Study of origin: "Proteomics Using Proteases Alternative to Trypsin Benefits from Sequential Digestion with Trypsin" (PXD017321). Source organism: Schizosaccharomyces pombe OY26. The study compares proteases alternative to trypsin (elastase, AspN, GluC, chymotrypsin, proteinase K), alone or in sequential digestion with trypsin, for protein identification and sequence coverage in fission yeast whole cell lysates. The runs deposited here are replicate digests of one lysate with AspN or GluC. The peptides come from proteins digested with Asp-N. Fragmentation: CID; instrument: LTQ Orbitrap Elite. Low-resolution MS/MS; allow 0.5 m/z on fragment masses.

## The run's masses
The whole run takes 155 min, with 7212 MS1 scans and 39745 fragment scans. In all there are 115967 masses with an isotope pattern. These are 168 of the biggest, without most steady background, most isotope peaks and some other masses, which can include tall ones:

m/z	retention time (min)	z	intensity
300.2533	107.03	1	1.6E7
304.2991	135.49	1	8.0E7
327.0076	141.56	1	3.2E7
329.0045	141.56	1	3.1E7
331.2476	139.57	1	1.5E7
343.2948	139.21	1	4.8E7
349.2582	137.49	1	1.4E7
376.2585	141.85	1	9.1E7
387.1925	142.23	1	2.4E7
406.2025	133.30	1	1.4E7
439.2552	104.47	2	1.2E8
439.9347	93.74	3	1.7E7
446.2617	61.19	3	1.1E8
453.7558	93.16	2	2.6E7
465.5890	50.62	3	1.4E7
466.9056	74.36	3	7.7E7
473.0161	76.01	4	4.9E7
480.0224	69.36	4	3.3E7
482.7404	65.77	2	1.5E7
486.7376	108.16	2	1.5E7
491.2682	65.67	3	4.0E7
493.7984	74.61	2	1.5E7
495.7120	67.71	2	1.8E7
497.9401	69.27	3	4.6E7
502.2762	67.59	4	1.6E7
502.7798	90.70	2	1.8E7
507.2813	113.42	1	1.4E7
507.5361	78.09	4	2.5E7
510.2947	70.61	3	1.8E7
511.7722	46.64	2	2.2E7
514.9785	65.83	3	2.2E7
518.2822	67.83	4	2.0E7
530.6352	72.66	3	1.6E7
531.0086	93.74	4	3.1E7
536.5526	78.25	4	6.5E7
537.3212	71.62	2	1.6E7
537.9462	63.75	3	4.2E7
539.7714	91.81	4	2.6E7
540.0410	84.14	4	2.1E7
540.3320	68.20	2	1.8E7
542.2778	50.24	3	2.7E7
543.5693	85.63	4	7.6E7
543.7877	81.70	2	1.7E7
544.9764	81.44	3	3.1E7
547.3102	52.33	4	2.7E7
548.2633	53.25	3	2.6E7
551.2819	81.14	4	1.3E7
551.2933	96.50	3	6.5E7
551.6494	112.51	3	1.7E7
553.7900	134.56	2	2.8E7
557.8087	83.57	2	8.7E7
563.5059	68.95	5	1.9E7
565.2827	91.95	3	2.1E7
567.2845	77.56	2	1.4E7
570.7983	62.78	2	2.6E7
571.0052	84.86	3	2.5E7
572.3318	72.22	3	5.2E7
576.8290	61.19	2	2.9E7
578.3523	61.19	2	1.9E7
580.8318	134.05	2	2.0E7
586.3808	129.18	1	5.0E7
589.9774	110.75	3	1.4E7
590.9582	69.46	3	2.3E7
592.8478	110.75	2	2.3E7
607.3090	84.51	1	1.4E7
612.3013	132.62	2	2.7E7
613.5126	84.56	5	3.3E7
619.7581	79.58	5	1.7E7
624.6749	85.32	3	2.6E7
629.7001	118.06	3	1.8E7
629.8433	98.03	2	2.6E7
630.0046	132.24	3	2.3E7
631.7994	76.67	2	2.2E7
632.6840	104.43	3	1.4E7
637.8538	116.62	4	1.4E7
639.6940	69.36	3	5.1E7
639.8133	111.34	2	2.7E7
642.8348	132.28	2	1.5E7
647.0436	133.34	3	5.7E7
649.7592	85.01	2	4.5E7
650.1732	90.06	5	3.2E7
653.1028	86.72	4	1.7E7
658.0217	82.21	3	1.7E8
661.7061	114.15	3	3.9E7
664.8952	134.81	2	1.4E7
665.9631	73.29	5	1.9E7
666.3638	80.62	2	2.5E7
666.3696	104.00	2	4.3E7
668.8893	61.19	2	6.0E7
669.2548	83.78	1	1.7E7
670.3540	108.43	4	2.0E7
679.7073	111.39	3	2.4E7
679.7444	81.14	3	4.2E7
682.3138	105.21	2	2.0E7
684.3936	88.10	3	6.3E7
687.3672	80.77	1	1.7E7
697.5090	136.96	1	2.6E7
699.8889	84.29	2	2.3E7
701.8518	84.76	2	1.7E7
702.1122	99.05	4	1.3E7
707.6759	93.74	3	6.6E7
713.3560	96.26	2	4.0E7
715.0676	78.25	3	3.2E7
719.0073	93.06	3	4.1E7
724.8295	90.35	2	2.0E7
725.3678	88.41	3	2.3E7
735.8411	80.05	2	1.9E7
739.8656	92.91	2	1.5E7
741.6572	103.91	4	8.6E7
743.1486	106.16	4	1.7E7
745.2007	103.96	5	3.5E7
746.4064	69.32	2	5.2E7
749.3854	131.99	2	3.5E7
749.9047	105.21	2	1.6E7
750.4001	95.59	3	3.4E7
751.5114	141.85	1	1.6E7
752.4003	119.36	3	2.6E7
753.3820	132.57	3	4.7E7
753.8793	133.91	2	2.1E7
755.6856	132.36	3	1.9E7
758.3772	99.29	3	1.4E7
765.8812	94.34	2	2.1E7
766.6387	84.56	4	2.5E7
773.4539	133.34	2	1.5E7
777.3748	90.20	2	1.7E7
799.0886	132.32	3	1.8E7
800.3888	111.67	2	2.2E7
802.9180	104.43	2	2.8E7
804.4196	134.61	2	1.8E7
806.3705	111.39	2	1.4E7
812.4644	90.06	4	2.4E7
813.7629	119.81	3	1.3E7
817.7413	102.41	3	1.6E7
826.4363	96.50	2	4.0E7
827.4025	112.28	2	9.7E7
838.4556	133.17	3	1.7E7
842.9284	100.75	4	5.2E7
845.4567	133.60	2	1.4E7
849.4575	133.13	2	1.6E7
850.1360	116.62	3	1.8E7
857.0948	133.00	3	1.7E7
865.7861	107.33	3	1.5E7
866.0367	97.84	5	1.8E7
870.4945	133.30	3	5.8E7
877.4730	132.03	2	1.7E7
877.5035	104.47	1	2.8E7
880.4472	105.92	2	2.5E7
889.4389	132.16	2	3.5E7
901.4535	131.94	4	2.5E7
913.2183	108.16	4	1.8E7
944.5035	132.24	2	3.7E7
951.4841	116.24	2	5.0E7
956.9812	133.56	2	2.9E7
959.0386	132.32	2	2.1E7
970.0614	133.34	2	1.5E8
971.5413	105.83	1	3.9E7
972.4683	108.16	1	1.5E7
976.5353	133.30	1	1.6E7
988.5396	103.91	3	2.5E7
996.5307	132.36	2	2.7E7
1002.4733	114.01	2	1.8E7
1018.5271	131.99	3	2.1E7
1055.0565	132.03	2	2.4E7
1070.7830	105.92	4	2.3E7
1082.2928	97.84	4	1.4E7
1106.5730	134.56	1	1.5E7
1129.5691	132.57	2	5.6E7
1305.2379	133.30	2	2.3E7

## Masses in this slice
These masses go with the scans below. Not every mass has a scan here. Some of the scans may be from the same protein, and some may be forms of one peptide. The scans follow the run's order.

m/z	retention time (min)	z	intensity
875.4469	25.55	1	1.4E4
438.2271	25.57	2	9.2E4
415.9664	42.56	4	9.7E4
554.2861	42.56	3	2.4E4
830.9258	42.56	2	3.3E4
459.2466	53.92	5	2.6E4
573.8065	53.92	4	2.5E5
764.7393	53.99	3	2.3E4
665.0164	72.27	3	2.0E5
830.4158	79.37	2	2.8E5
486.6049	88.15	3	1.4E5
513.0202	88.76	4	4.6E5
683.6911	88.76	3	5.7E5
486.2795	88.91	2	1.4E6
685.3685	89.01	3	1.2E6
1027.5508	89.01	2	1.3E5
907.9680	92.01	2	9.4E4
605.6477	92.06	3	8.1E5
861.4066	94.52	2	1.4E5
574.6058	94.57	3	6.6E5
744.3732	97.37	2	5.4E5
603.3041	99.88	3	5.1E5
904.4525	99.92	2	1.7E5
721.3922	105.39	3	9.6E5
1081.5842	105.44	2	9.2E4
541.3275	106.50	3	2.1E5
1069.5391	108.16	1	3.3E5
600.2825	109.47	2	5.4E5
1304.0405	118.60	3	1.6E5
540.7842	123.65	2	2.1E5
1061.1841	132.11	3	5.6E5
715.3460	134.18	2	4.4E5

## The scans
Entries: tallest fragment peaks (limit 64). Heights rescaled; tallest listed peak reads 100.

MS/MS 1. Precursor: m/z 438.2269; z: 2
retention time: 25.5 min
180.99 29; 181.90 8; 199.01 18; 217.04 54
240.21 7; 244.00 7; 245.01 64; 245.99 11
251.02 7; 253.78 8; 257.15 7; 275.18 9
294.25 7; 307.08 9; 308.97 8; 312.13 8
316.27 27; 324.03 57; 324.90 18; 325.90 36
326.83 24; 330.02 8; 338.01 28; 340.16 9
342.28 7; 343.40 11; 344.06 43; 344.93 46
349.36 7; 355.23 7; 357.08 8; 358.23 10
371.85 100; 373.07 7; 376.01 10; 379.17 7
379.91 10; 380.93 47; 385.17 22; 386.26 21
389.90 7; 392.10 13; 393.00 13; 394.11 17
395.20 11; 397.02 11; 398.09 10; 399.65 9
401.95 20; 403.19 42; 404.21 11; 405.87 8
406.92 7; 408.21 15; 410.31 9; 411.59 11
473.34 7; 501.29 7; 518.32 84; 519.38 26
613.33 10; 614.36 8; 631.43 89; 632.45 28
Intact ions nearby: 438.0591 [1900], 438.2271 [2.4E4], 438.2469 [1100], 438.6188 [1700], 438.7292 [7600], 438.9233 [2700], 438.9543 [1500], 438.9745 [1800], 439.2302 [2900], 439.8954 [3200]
Leading candidate: DEIDQKK (confidence 0.95)
From: Probable lysophospholipase 3 (plb3, O13857)
Labelled peaks: 631.43 = y5, 518.32 = y4, 245.01 = b2, 217.04 = a2, 380.93 = y6++, 403.19 = y3, 632.45 = y5 M+1, 316.27 = y5++, 519.38 = y4 M+1, 385.17 = y3-H2O, 404.21 = y3 M+1, 358.23 = b3, 340.16 = b3-H2O, 275.18 = y2, 330.02 = a3, 473.34 = b4, 257.15 = y2-H2O, 501.29 = y4-NH3

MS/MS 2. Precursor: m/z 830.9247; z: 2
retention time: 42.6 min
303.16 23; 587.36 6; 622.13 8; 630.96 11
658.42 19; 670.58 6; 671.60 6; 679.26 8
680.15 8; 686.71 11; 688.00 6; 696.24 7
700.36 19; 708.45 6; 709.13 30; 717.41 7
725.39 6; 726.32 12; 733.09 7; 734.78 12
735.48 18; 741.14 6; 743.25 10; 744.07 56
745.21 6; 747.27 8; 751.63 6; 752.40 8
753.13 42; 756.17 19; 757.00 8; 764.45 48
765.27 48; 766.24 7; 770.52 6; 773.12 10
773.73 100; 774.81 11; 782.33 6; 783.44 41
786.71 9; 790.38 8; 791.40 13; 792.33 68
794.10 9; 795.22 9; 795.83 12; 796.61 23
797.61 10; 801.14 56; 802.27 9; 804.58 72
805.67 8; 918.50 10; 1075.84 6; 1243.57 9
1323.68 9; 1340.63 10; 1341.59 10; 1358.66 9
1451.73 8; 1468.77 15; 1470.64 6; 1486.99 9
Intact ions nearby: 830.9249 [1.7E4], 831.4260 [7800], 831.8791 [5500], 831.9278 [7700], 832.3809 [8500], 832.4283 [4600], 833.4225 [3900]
Leading candidate: DERGERMEIIEKR (confidence 0.99)
From: CTP synthase (ura7, O42644)
Labelled peaks: 773.73 = y12++, 744.07 = b12++, 764.45 = y12-H2O++, 709.13 = y11++, 303.16 = y2, 658.42 = y5, 1468.77 = b12-H2O, 726.32 = b6-NH3, 630.96 = y10++, 918.50 = y7, 1340.63 = b11-H2O, 743.25 = b6, 1358.66 = b11, 1243.57 = y10-NH3, 725.39 = b6-H2O, 770.52 = y6-NH3, 587.36 = b5

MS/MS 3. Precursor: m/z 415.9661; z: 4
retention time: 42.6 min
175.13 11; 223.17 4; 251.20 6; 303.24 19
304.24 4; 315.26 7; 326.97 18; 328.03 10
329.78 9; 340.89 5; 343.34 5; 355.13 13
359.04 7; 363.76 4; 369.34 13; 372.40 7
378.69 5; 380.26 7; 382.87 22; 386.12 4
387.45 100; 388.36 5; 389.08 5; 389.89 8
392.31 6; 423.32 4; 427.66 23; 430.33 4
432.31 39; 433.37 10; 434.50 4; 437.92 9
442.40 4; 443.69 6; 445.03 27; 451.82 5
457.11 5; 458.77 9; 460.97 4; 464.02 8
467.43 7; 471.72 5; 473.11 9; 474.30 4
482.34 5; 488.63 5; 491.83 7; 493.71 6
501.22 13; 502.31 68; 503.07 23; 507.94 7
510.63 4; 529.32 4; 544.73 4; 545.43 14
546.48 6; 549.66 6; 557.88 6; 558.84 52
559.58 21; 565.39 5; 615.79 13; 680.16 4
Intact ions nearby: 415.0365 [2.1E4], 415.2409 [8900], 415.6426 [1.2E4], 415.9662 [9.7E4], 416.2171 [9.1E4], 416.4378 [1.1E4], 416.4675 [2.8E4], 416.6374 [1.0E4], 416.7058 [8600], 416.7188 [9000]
Leading candidate: DERGERMEIIEKR (confidence 0.99)
From: CTP synthase (ura7, O42644)
Labelled peaks: 502.31 = b8++, 558.84 = b9++, 432.31 = y3, 303.24 = y2, 545.43 = y4, 615.79 = b10++, 175.13 = y1, 433.37 = y3 M+1, 437.92 = b7++, 473.11 = y11+++, 546.48 = y4 M+1

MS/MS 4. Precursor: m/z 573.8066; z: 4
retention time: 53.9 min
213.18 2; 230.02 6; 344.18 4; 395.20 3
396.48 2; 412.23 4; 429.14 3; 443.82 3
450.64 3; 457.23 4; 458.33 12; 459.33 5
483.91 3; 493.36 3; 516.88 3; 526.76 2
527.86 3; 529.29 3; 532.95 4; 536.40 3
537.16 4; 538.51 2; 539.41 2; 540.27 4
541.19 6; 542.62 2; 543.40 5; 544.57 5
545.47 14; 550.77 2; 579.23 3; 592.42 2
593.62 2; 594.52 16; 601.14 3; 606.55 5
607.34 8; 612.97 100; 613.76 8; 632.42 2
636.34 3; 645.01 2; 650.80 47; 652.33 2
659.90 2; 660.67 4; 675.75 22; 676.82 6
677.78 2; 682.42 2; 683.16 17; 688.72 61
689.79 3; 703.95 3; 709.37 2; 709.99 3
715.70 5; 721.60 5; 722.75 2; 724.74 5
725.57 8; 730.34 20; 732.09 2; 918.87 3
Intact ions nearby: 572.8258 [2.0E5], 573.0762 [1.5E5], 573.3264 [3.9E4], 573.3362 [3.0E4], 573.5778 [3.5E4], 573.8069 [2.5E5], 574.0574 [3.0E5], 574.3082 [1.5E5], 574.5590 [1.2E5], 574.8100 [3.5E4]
Leading candidate: DNNITTGKVYSNVIQKERRG (confidence 0.99)
From: CTP synthase (ura7, O42644)
Labelled peaks: 612.97 = y16+++, 688.72 = y18+++, 650.80 = y17+++, 675.75 = y11++, 545.47 = y14+++ or b10-NH3++, 230.02 = b2, 457.23 = b4, 344.18 = b3

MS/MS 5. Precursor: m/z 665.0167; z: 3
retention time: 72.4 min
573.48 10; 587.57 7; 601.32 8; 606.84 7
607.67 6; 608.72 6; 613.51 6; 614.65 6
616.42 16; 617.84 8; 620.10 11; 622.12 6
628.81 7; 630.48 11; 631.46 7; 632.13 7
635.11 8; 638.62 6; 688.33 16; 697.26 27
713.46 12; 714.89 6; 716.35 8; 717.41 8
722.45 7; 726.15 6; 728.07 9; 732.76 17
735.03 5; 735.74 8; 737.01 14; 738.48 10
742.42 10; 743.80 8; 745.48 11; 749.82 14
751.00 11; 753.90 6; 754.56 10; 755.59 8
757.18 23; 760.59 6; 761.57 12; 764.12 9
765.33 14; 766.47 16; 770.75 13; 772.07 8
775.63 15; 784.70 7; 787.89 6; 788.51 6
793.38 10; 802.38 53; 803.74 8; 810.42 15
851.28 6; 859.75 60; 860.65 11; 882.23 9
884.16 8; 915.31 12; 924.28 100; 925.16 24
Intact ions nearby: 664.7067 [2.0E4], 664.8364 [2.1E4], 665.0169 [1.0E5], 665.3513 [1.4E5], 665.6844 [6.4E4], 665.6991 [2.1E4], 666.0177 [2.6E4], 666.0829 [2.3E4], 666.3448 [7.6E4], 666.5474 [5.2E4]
Leading candidate: DILEKARQHTISPLDEQ (confidence 0.90)
From: UBX domain-containing protein 3 (ubx3, Q9UT81)
Labelled peaks: 924.28 = b16++, 859.75 = b15++, 802.38 = b14++, 688.33 = y6, 745.48 = b13++, 601.32 = y5

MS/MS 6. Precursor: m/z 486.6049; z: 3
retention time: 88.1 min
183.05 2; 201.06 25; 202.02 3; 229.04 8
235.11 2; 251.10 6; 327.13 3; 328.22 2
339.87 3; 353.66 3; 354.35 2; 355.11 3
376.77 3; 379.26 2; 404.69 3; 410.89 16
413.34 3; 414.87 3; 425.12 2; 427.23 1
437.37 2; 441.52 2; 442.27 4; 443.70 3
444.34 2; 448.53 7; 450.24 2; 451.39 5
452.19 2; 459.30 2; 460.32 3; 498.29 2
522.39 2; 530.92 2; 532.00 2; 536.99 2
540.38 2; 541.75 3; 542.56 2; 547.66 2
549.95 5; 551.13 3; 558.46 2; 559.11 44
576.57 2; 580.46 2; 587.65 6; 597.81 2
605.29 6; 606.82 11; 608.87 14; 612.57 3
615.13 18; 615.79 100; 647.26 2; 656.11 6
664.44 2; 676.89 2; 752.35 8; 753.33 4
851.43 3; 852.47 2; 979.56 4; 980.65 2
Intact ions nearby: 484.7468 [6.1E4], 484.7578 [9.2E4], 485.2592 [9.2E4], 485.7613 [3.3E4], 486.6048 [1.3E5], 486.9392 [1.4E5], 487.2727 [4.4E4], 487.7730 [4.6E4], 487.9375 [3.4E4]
Leading candidate: DIIHKVFEKLSE (confidence 0.99)
From: Probable lysophospholipase 3 (plb3, O13857)
Labelled peaks: 615.79 = y10++, 559.11 = y9++, 201.06 = a2, 410.89 = y10+++, 606.82 = y10-NH3++ or y10-H2O++, 752.35 = y6, 229.04 = b2, 605.29 = y5, 753.33 = y6 M+1, 979.56 = y8, 612.57 = b10++, 851.43 = y7, 353.66 = b6++, 376.77 = y6++, 235.11 = y2, 980.65 = y8 M+1, 852.47 = y7 M+1

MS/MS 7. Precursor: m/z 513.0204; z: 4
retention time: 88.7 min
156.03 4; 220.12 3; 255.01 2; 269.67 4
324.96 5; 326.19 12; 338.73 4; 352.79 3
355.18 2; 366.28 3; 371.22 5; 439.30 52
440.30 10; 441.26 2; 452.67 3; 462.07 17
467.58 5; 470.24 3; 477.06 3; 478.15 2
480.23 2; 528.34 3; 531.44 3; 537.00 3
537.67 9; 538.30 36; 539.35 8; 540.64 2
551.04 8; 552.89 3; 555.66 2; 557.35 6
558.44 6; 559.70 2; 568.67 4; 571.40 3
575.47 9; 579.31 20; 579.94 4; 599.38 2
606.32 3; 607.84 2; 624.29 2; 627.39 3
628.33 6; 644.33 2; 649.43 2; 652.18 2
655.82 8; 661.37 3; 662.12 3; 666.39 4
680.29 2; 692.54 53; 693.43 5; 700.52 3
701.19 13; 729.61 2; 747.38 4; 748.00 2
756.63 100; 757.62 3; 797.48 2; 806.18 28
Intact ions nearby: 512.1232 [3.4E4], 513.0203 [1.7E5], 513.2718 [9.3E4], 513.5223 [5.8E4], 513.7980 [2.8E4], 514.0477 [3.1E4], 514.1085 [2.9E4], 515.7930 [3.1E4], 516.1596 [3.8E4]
Leading candidate: DKISLFC[Carbamidomethyl]HVGPEQVLAVH (confidence 0.99)
From: CTP synthase (ura7, O42644)
Labelled peaks: 756.63 = b13++, 692.54 = b12++, 439.30 = y4, 538.30 = y5, 806.18 = b14++, 579.31 = b10++, 462.07 = b12+++, 326.19 = y3, 440.30 = y4 M+1, 537.67 = b14+++, 575.47 = b15+++, 557.35 = b5, 666.39 = y6, 156.03 = y1

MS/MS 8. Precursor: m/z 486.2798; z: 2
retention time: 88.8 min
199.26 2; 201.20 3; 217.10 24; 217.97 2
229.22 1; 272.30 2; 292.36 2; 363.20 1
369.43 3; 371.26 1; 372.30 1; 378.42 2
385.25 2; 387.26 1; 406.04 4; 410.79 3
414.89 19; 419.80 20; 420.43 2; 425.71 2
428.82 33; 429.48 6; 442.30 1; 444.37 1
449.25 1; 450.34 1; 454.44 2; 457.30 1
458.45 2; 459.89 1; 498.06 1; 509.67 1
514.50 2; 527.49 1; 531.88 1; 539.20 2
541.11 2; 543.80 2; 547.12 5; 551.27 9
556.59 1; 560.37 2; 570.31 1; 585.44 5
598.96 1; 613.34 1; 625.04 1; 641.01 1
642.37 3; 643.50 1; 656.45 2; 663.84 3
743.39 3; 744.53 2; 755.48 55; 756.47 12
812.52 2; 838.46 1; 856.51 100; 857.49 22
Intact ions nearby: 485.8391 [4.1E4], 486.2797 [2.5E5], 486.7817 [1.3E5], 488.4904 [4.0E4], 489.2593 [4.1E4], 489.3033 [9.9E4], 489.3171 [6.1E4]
Leading candidate: DLRSLGITP (confidence 0.60); else LDRSLGITP (confidence 0.40)
These differ by one swap of neighbours.
From: CTP synthase (ura7, O42644), if the peptide is right
Labelled peaks under the best match: 856.51 = y8, 755.48 = b7, 428.82 = y8++ or b8++, 217.10 = y2, 857.49 = y8 M+1, 419.80 = y8-H2O++ or b8-H2O++, 756.47 = b7 M+1, 585.44 = b5, 743.39 = y7, 642.37 = b6, 201.20 = a2, 199.26 = y2-H2O, 744.53 = y7 M+1, 643.50 = b6 M+1

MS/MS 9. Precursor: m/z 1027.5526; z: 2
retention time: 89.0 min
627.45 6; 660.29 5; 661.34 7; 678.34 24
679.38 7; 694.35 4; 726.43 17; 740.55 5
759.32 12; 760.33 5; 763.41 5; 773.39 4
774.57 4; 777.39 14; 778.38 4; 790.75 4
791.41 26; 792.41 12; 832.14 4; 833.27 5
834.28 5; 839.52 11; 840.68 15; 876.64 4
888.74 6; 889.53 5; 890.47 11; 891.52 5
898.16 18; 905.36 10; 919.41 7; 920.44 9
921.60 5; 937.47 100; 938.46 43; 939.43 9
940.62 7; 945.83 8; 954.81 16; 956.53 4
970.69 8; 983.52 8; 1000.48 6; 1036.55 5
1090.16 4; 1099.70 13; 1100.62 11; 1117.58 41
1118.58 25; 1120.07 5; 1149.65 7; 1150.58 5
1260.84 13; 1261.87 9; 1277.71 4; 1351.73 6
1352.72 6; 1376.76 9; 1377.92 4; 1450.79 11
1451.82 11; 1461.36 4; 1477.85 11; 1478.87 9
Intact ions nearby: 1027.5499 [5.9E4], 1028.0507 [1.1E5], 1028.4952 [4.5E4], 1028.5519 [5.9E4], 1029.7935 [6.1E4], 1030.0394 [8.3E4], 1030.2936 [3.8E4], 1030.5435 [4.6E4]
Leading candidate: DYLGKTVQIVPHVTNEIQ (confidence 0.99)
From: CTP synthase (ura7, O42644)
Labelled peaks: 937.47 = y8, 938.46 = y8 M+1, 1117.58 = b10, 1118.58 = b10 M+1, 678.34 = b6, 898.16 = b16++, 777.39 = b7, 1099.70 = b10-H2O, 759.32 = b7-H2O, 1477.85 = y13, 1450.79 = b13, 1451.82 = b13 M+1, 905.36 = b8, 920.44 = y8-NH3, 1478.87 = y13 M+1, 1376.76 = y12, 919.41 = y8-H2O, 661.34 = b6-NH3, 1149.65 = y10, 679.38 = b6 M+1, 1000.48 = b9-H2O, 1351.73 = b12, 1352.72 = b12 M+1, 921.60 = y8-NH3 M+1, 660.29 = b6-H2O, 1150.58 = y10 M+1, 1036.55 = y9, 1277.71 = y11, 1377.92 = y12 M+1, 778.38 = b7 M+1, 832.14 = y15++

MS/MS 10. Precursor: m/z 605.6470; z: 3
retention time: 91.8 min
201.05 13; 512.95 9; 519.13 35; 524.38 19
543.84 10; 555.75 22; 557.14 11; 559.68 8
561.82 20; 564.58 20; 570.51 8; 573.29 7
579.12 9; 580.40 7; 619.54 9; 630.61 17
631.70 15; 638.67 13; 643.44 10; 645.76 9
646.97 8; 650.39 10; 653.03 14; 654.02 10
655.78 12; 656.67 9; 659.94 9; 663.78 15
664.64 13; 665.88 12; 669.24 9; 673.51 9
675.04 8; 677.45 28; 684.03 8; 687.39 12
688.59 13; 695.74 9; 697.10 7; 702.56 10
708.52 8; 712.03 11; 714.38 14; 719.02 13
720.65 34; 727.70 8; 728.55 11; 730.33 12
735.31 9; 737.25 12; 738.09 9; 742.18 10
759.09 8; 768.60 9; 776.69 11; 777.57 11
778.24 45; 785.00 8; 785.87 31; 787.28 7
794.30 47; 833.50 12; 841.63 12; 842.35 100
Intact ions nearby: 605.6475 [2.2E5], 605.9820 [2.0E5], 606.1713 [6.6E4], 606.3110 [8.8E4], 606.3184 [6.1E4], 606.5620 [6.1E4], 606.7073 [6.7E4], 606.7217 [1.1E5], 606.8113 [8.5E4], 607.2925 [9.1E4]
Leading candidate: DIIHKVFEKLSEDQN (confidence 0.99)
From: Probable lysophospholipase 3 (plb3, O13857)
Labelled peaks: 842.35 = b14++, 794.30 = y13++, 778.24 = b13++, 519.13 = b13+++, 720.65 = b12++, 201.05 = a2, 655.78 = b11++, 785.00 = y13-H2O++

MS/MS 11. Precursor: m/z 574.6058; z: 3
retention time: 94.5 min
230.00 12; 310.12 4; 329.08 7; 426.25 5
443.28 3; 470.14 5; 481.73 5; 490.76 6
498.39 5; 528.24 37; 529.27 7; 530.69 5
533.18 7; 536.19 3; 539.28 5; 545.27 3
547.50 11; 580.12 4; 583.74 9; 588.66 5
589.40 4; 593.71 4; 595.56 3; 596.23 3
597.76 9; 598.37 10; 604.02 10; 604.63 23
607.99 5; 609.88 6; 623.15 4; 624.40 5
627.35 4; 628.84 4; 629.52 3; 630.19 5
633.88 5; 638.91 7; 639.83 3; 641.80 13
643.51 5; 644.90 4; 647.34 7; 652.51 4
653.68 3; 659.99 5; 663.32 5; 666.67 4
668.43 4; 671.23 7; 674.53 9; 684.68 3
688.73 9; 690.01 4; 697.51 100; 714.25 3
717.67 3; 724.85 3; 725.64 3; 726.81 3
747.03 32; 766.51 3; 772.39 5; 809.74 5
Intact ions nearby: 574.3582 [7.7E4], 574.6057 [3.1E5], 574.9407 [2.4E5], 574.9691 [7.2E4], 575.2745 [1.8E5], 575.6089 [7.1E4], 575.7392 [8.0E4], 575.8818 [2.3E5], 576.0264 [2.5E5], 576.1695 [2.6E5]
Leading candidate: DNVWNLEHSVFAPHG (confidence 0.99)
From: Probable lysophospholipase 3 (plb3, O13857) (or a close relative)
Labelled peaks: 697.51 = y12++, 528.24 = y5, 747.03 = y13++, 604.63 = y11++, 230.00 = b2, 547.50 = y10++, 597.76 = b10++, 688.73 = y12-NH3++ or y12-H2O++, 529.27 = y5 M+1, 329.08 = b3, 627.35 = y6, 310.12 = y3

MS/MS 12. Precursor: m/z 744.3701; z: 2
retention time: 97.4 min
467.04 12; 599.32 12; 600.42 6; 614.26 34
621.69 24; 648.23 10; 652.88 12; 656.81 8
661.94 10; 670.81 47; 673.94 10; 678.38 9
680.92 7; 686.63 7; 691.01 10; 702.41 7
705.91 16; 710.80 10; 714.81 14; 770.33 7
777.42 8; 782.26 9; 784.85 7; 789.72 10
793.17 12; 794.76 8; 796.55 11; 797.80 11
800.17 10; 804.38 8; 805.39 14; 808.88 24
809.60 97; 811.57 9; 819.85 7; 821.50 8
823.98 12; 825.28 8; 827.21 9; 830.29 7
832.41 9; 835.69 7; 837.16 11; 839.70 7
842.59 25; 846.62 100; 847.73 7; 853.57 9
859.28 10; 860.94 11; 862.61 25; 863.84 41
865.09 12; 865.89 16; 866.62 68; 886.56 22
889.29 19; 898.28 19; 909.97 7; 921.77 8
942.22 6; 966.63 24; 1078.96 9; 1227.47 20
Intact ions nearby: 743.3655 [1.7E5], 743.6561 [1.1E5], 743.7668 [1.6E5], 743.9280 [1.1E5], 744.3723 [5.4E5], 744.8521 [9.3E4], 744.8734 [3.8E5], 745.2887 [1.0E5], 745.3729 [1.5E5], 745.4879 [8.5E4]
Leading candidate: unidentified

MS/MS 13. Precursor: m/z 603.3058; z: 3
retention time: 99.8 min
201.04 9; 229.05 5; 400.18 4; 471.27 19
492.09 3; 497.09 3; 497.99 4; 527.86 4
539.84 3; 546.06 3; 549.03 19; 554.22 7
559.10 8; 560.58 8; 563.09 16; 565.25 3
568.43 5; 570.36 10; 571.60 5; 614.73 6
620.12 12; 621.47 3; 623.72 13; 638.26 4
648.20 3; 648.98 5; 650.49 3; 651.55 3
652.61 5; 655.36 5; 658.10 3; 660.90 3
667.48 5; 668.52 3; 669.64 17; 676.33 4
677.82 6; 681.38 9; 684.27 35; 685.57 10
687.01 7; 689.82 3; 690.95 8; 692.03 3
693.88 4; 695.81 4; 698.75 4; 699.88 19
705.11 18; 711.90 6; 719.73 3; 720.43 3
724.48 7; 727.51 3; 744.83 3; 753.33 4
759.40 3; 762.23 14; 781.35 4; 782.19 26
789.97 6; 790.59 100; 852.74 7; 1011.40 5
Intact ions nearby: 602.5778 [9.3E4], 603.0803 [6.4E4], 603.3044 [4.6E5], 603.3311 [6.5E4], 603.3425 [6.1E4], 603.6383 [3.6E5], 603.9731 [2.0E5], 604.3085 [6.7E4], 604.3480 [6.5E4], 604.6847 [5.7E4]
Leading candidate: DLGNYERYLNVTLTH (confidence 0.99)
From: CTP synthase (ura7, O42644)
Labelled peaks: 790.59 = y13++, 684.27 = y6, 471.27 = y4, 705.11 = y11++, 669.64 = b11++, 563.09 = b5 or b9++, 762.23 = y12++, 623.72 = y10++, 620.12 = b10++, 570.36 = y5, 201.04 = a2, 229.05 = b2, 1011.40 = b8, 400.18 = b4

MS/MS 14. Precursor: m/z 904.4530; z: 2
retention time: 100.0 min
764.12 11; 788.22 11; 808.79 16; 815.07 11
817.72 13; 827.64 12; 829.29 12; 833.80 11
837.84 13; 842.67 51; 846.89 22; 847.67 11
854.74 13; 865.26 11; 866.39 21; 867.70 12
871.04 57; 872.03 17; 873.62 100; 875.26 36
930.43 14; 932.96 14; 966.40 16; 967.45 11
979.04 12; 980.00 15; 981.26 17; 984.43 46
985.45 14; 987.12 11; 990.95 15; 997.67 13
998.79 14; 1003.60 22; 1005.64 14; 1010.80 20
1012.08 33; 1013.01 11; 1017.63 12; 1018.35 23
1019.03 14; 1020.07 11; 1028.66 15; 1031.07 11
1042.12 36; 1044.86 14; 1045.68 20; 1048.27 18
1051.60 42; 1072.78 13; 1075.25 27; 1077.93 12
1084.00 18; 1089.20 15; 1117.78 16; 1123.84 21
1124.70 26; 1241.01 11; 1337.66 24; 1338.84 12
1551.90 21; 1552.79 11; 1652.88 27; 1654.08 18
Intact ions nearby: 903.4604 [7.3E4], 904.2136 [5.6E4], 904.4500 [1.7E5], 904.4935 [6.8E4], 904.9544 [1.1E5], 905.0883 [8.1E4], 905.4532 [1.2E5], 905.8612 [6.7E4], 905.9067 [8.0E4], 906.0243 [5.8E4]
Leading candidate: DLGNYERYLNVTLTH (confidence 0.90)
From: CTP synthase (ura7, O42644)
Labelled peaks: 1652.88 = b14, 1124.70 = b9, 1337.66 = b11, 1551.90 = b13, 1338.84 = b11 M+1, 1552.79 = b13 M+1

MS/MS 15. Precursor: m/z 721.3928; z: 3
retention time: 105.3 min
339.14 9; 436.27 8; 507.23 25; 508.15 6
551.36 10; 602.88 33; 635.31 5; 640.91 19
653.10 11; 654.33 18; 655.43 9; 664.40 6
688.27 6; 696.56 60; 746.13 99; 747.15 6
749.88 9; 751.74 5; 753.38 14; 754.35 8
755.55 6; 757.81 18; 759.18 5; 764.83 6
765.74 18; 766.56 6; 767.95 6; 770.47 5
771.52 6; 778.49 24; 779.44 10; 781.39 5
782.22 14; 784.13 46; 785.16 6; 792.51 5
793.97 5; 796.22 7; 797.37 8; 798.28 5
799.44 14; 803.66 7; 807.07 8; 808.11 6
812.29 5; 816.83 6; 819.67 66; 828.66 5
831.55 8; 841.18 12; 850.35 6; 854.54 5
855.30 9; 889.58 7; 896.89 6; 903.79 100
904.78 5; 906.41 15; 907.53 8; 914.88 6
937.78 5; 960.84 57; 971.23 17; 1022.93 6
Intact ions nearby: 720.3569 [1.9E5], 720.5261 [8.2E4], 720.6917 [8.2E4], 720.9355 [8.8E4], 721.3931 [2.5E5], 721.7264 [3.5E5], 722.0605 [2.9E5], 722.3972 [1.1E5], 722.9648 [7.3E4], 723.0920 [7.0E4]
Leading candidate: EINPAFVSRLEQGGISFIGK (confidence 0.99)
From: CTP synthase (ura7, O42644)
Labelled peaks: 903.79 = y17++, 746.13 = y14++, 819.67 = y15++, 696.56 = y13++, 960.84 = y18++, 602.88 = y17+++, 507.23 = b5-H2O, 778.49 = y8, 640.91 = y18+++, 654.33 = b6-H2O, 971.23 = b18-H2O++, 906.41 = y9, 753.38 = b7-H2O, 841.18 = b16-H2O++, 653.10 = y12++, 779.44 = y8 M+1, 551.36 = y5, 855.30 = y16++, 339.14 = b3-H2O, 655.43 = b6-H2O M+1, 749.88 = b14++, 907.53 = y9 M+1, 436.27 = b4-H2O, 664.40 = y6, 508.15 = b5-H2O M+1, 771.52 = b7

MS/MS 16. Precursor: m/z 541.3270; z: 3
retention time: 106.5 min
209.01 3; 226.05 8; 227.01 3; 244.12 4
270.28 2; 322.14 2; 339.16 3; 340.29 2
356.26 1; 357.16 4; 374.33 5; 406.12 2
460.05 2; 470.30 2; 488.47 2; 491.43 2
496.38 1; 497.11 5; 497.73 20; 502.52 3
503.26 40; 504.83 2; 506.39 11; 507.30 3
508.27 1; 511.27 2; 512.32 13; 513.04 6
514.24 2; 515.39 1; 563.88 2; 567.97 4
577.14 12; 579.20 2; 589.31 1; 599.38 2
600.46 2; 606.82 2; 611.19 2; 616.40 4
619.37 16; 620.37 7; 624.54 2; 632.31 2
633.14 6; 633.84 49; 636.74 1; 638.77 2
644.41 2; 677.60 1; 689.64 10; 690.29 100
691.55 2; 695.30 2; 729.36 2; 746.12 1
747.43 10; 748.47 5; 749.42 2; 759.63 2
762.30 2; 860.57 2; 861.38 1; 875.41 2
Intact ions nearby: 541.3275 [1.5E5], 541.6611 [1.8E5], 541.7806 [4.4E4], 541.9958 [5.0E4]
Leading candidate: DKLLEYLKIRFAL (confidence 0.99)
From: CTP synthase (ura7, O42644)
Labelled peaks: 690.29 = y11++, 633.84 = y10++, 503.26 = y12+++, 497.73 = b12+++, 619.37 = y5, 512.32 = y8++, 577.14 = y9++, 506.39 = y4, 747.43 = y6, 226.05 = b2-H2O, 620.37 = y5 M+1, 374.33 = y6++, 748.47 = y6 M+1, 357.16 = b3, 244.12 = b2, 339.16 = b3-H2O, 507.30 = y4 M+1, 502.52 = b8++, 599.38 = b5, 762.30 = b6

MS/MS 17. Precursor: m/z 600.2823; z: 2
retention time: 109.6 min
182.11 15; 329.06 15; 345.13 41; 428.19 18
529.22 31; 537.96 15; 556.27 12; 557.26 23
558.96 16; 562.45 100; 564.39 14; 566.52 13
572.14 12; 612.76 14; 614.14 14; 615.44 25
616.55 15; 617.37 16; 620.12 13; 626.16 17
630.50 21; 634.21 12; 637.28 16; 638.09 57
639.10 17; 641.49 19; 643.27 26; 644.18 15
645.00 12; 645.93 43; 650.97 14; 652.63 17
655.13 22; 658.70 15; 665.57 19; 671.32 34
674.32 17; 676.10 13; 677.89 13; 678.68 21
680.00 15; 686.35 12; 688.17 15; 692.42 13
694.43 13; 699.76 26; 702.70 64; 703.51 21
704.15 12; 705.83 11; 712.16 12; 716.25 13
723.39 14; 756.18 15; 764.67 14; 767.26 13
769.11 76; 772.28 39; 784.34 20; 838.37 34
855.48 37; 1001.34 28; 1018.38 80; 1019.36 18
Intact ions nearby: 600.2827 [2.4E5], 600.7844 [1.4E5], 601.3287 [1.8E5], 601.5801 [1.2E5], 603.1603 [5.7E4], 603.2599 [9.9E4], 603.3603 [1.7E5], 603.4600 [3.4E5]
Leading candidate: DNVVENLAYY (confidence 0.99)
From: Probable lysophospholipase 3 (plb3, O13857)
Labelled peaks: 1018.38 = b9, 345.13 = y2, 772.28 = y6, 855.48 = b8, 671.32 = b6, 838.37 = b8-NH3, 529.22 = y4, 643.27 = y5, 557.26 = b5, 784.34 = b7, 1019.36 = b9 M+1, 428.19 = b4, 329.06 = b3, 182.11 = y1

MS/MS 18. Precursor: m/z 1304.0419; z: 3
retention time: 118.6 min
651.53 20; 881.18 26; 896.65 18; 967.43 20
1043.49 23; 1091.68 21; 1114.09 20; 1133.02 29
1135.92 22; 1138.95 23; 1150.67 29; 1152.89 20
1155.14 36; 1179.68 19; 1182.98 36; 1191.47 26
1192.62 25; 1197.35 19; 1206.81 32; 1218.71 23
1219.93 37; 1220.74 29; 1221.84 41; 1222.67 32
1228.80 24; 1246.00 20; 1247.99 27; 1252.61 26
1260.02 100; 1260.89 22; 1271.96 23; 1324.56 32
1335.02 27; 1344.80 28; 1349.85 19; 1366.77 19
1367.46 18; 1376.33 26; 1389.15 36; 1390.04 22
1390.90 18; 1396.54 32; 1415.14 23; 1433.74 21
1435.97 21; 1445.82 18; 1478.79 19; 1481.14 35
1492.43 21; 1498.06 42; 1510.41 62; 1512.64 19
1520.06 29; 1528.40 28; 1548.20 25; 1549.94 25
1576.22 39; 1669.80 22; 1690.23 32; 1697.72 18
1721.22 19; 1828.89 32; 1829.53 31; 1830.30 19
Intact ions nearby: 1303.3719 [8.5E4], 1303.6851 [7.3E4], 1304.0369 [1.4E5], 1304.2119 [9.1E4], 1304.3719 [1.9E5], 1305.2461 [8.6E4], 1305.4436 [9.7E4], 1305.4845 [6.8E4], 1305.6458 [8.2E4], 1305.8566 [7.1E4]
Leading candidate: DHPYFVGVQYHPEYLSKPLKPSPPIFGLVAASAGLL via the M+2 peak (confidence 0.40); else DHPYFVGVQ[Deamidated]YHPEYLSKPLKPSPPIFGLVAASAGLL via the M+1 peak (confidence 0.05); else something unlisted (confidence 0.55)
The extra dalton could be deamidation or an isotope peak.
From: CTP synthase (ura7, O42644), if the peptide is right
Labelled peaks under the best match: 1260.02 = b35+++, 1510.41 = b26-H2O++, 1389.15 = b24++, 1828.89 = y34++, 1206.81 = b10, 1133.02 = y32+++, 1548.20 = b27++, 1228.80 = y13, 1043.49 = b9, 1135.92 = b19++, 1433.74 = y27++, 1445.82 = b25++

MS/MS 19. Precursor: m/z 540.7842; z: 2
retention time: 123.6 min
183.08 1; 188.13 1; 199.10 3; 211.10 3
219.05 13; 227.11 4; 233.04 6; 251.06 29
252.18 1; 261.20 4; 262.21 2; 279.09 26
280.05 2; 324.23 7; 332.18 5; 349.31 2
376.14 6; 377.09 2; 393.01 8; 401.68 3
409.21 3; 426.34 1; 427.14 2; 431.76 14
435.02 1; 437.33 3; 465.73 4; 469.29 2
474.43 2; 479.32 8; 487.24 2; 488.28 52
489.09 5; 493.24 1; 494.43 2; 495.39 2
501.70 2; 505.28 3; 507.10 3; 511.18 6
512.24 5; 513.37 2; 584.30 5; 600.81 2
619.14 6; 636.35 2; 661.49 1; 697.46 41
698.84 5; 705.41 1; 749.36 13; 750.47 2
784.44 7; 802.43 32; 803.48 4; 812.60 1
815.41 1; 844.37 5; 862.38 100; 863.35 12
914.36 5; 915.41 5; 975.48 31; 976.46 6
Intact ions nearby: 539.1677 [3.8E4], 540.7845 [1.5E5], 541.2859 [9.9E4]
Leading candidate: DYPYPIIIS (confidence 0.99)
From: Probable lysophospholipase 3 (plb3, O13857)
Labelled peaks: 862.38 = b7, 802.43 = y7, 975.48 = b8, 251.06 = a2, 279.09 = b2, 219.05 = y2, 749.36 = b6, 863.35 = b7 M+1, 784.44 = y7-H2O, 511.18 = a4, 976.46 = b8 M+1, 376.14 = b3, 332.18 = y3, 844.37 = b7-H2O, 803.48 = y7 M+1, 261.20 = b2-H2O, 750.47 = b6 M+1

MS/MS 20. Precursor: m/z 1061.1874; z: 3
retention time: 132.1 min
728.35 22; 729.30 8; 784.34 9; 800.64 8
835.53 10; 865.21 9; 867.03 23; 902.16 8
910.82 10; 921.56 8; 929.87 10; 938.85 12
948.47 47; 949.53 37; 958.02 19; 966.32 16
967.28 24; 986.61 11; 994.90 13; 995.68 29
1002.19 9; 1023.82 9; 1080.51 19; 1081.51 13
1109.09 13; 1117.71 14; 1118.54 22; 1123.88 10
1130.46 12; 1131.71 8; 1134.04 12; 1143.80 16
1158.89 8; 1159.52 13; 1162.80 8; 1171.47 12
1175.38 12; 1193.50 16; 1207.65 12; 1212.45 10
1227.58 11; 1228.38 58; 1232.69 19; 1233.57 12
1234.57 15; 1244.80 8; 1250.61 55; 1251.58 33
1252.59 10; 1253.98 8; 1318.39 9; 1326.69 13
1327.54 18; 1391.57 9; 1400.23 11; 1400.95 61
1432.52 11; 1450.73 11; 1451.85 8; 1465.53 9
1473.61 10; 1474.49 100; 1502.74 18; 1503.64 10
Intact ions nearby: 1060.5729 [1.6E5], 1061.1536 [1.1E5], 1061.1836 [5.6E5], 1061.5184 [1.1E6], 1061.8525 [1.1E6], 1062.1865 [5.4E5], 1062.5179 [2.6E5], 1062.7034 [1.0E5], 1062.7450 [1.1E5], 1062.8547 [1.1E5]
Leading candidate: DVRGFPYIPDEDTIISLGLNTHPTFFGC[Carbamidomethyl] (confidence 0.90)
From: Probable lysophospholipase 3 (plb3, O13857)
Labelled peaks: 1250.61 = y11, 948.47 = b8, 1251.58 = y11 M+1, 728.35 = y6, 1080.51 = y9, 1502.74 = b27++, 966.32 = y8 or b17++, 1193.50 = y10, 1117.71 = y20++, 1081.51 = y9 M+1, 1326.69 = b24++, 1227.58 = b22++, 1400.23 = b25++, 1450.73 = y13, 1451.85 = y13 M+1, 729.30 = y6 M+1

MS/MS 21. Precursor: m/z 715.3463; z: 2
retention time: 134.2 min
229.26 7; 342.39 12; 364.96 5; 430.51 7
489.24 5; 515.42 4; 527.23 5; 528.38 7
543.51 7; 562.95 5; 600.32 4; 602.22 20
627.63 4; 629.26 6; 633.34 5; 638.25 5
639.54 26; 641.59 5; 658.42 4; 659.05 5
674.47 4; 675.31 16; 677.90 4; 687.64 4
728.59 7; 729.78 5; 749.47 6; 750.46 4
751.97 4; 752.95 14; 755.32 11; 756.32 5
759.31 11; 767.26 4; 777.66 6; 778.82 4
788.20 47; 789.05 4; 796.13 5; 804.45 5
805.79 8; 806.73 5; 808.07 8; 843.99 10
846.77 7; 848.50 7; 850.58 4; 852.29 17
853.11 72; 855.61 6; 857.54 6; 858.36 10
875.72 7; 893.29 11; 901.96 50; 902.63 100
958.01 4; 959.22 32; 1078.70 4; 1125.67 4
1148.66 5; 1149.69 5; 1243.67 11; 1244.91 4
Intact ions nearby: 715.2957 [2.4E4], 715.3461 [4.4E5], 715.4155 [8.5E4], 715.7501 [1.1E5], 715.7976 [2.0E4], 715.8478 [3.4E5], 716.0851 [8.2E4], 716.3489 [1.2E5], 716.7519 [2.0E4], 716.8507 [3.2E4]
Leading candidate: DDNPLAEFVELPA (confidence 0.90)
From: Transport protein particle subunit bet3 (bet3, Q9P6P5)
Labelled peaks: 902.63 = b8, 675.31 = y6, 755.32 = b7, 1243.67 = b11, 528.38 = y5, 857.54 = y8-H2O, 804.45 = y7, 527.23 = a5, 756.32 = b7 M+1

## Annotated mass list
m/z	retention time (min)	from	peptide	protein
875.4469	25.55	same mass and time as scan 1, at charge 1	DEIDQKK	plb3
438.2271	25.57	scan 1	DEIDQKK	plb3
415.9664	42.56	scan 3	DERGERMEIIEKR	ura7
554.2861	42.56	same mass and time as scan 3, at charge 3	DERGERMEIIEKR	ura7
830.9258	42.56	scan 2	DERGERMEIIEKR	ura7
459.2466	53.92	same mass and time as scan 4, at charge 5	DNNITTGKVYSNVIQKERRG	ura7
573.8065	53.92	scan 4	DNNITTGKVYSNVIQKERRG	ura7
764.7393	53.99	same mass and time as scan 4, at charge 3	DNNITTGKVYSNVIQKERRG	ura7
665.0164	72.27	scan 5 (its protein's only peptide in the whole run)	DILEKARQHTISPLDEQ	ubx3 (rests on one peptide)
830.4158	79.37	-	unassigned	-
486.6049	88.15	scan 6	DIIHKVFEKLSE	plb3
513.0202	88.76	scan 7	DKISLFC[Carbamidomethyl]HVGPEQVLAVH	ura7
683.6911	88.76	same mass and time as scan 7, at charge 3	DKISLFC[Carbamidomethyl]HVGPEQVLAVH	ura7
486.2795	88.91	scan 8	DLRSLGITP (uncertain)	ura7, if the peptide is right
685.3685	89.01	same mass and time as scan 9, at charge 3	DYLGKTVQIVPHVTNEIQ	ura7
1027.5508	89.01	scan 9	DYLGKTVQIVPHVTNEIQ	ura7
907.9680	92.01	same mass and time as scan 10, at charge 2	DIIHKVFEKLSEDQN	plb3
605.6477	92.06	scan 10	DIIHKVFEKLSEDQN	plb3
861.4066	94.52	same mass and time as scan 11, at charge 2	DNVWNLEHSVFAPHG	plb3 (or a close relative)
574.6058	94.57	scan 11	DNVWNLEHSVFAPHG	plb3 (or a close relative)
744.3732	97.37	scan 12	unassigned	-
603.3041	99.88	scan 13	DLGNYERYLNVTLTH	ura7
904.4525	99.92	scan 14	DLGNYERYLNVTLTH	ura7
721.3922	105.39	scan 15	EINPAFVSRLEQGGISFIGK	ura7
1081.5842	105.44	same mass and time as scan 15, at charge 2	EINPAFVSRLEQGGISFIGK	ura7
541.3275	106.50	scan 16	DKLLEYLKIRFAL	ura7
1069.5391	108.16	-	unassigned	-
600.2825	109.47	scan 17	DNVVENLAYY	plb3
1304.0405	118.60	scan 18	DHPYFVGVQYHPEYLSKPLKPSPPIFGLVAASAGLL via the M+2 peak (only a guess)	ura7, if the peptide is right
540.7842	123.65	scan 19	DYPYPIIIS	plb3
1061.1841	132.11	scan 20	DVRGFPYIPDEDTIISLGLNTHPTFFGC[Carbamidomethyl]	plb3
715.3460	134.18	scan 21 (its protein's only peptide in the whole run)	DDNPLAEFVELPA	bet3 (rests on one peptide)

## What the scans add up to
- Scans 1, 6, 10, 11, 17, 19 and 20: 7 peptides of Probable lysophospholipase 3 (plb3, O13857). These scans cover residues 202-226, 231-237, 282-290, 381-395 and 487-514 of its 662 residues. 1 of the peptides could also come from a close relative.
- Scans 2, 3, 4, 7, 9, 13, 14, 15 and 16: 7 peptides of CTP synthase (ura7, O42644). These scans cover residues 70-122, 226-243, 257-269 and 489-521 of its 600 residues. Scans 8 and 18 may belong here too.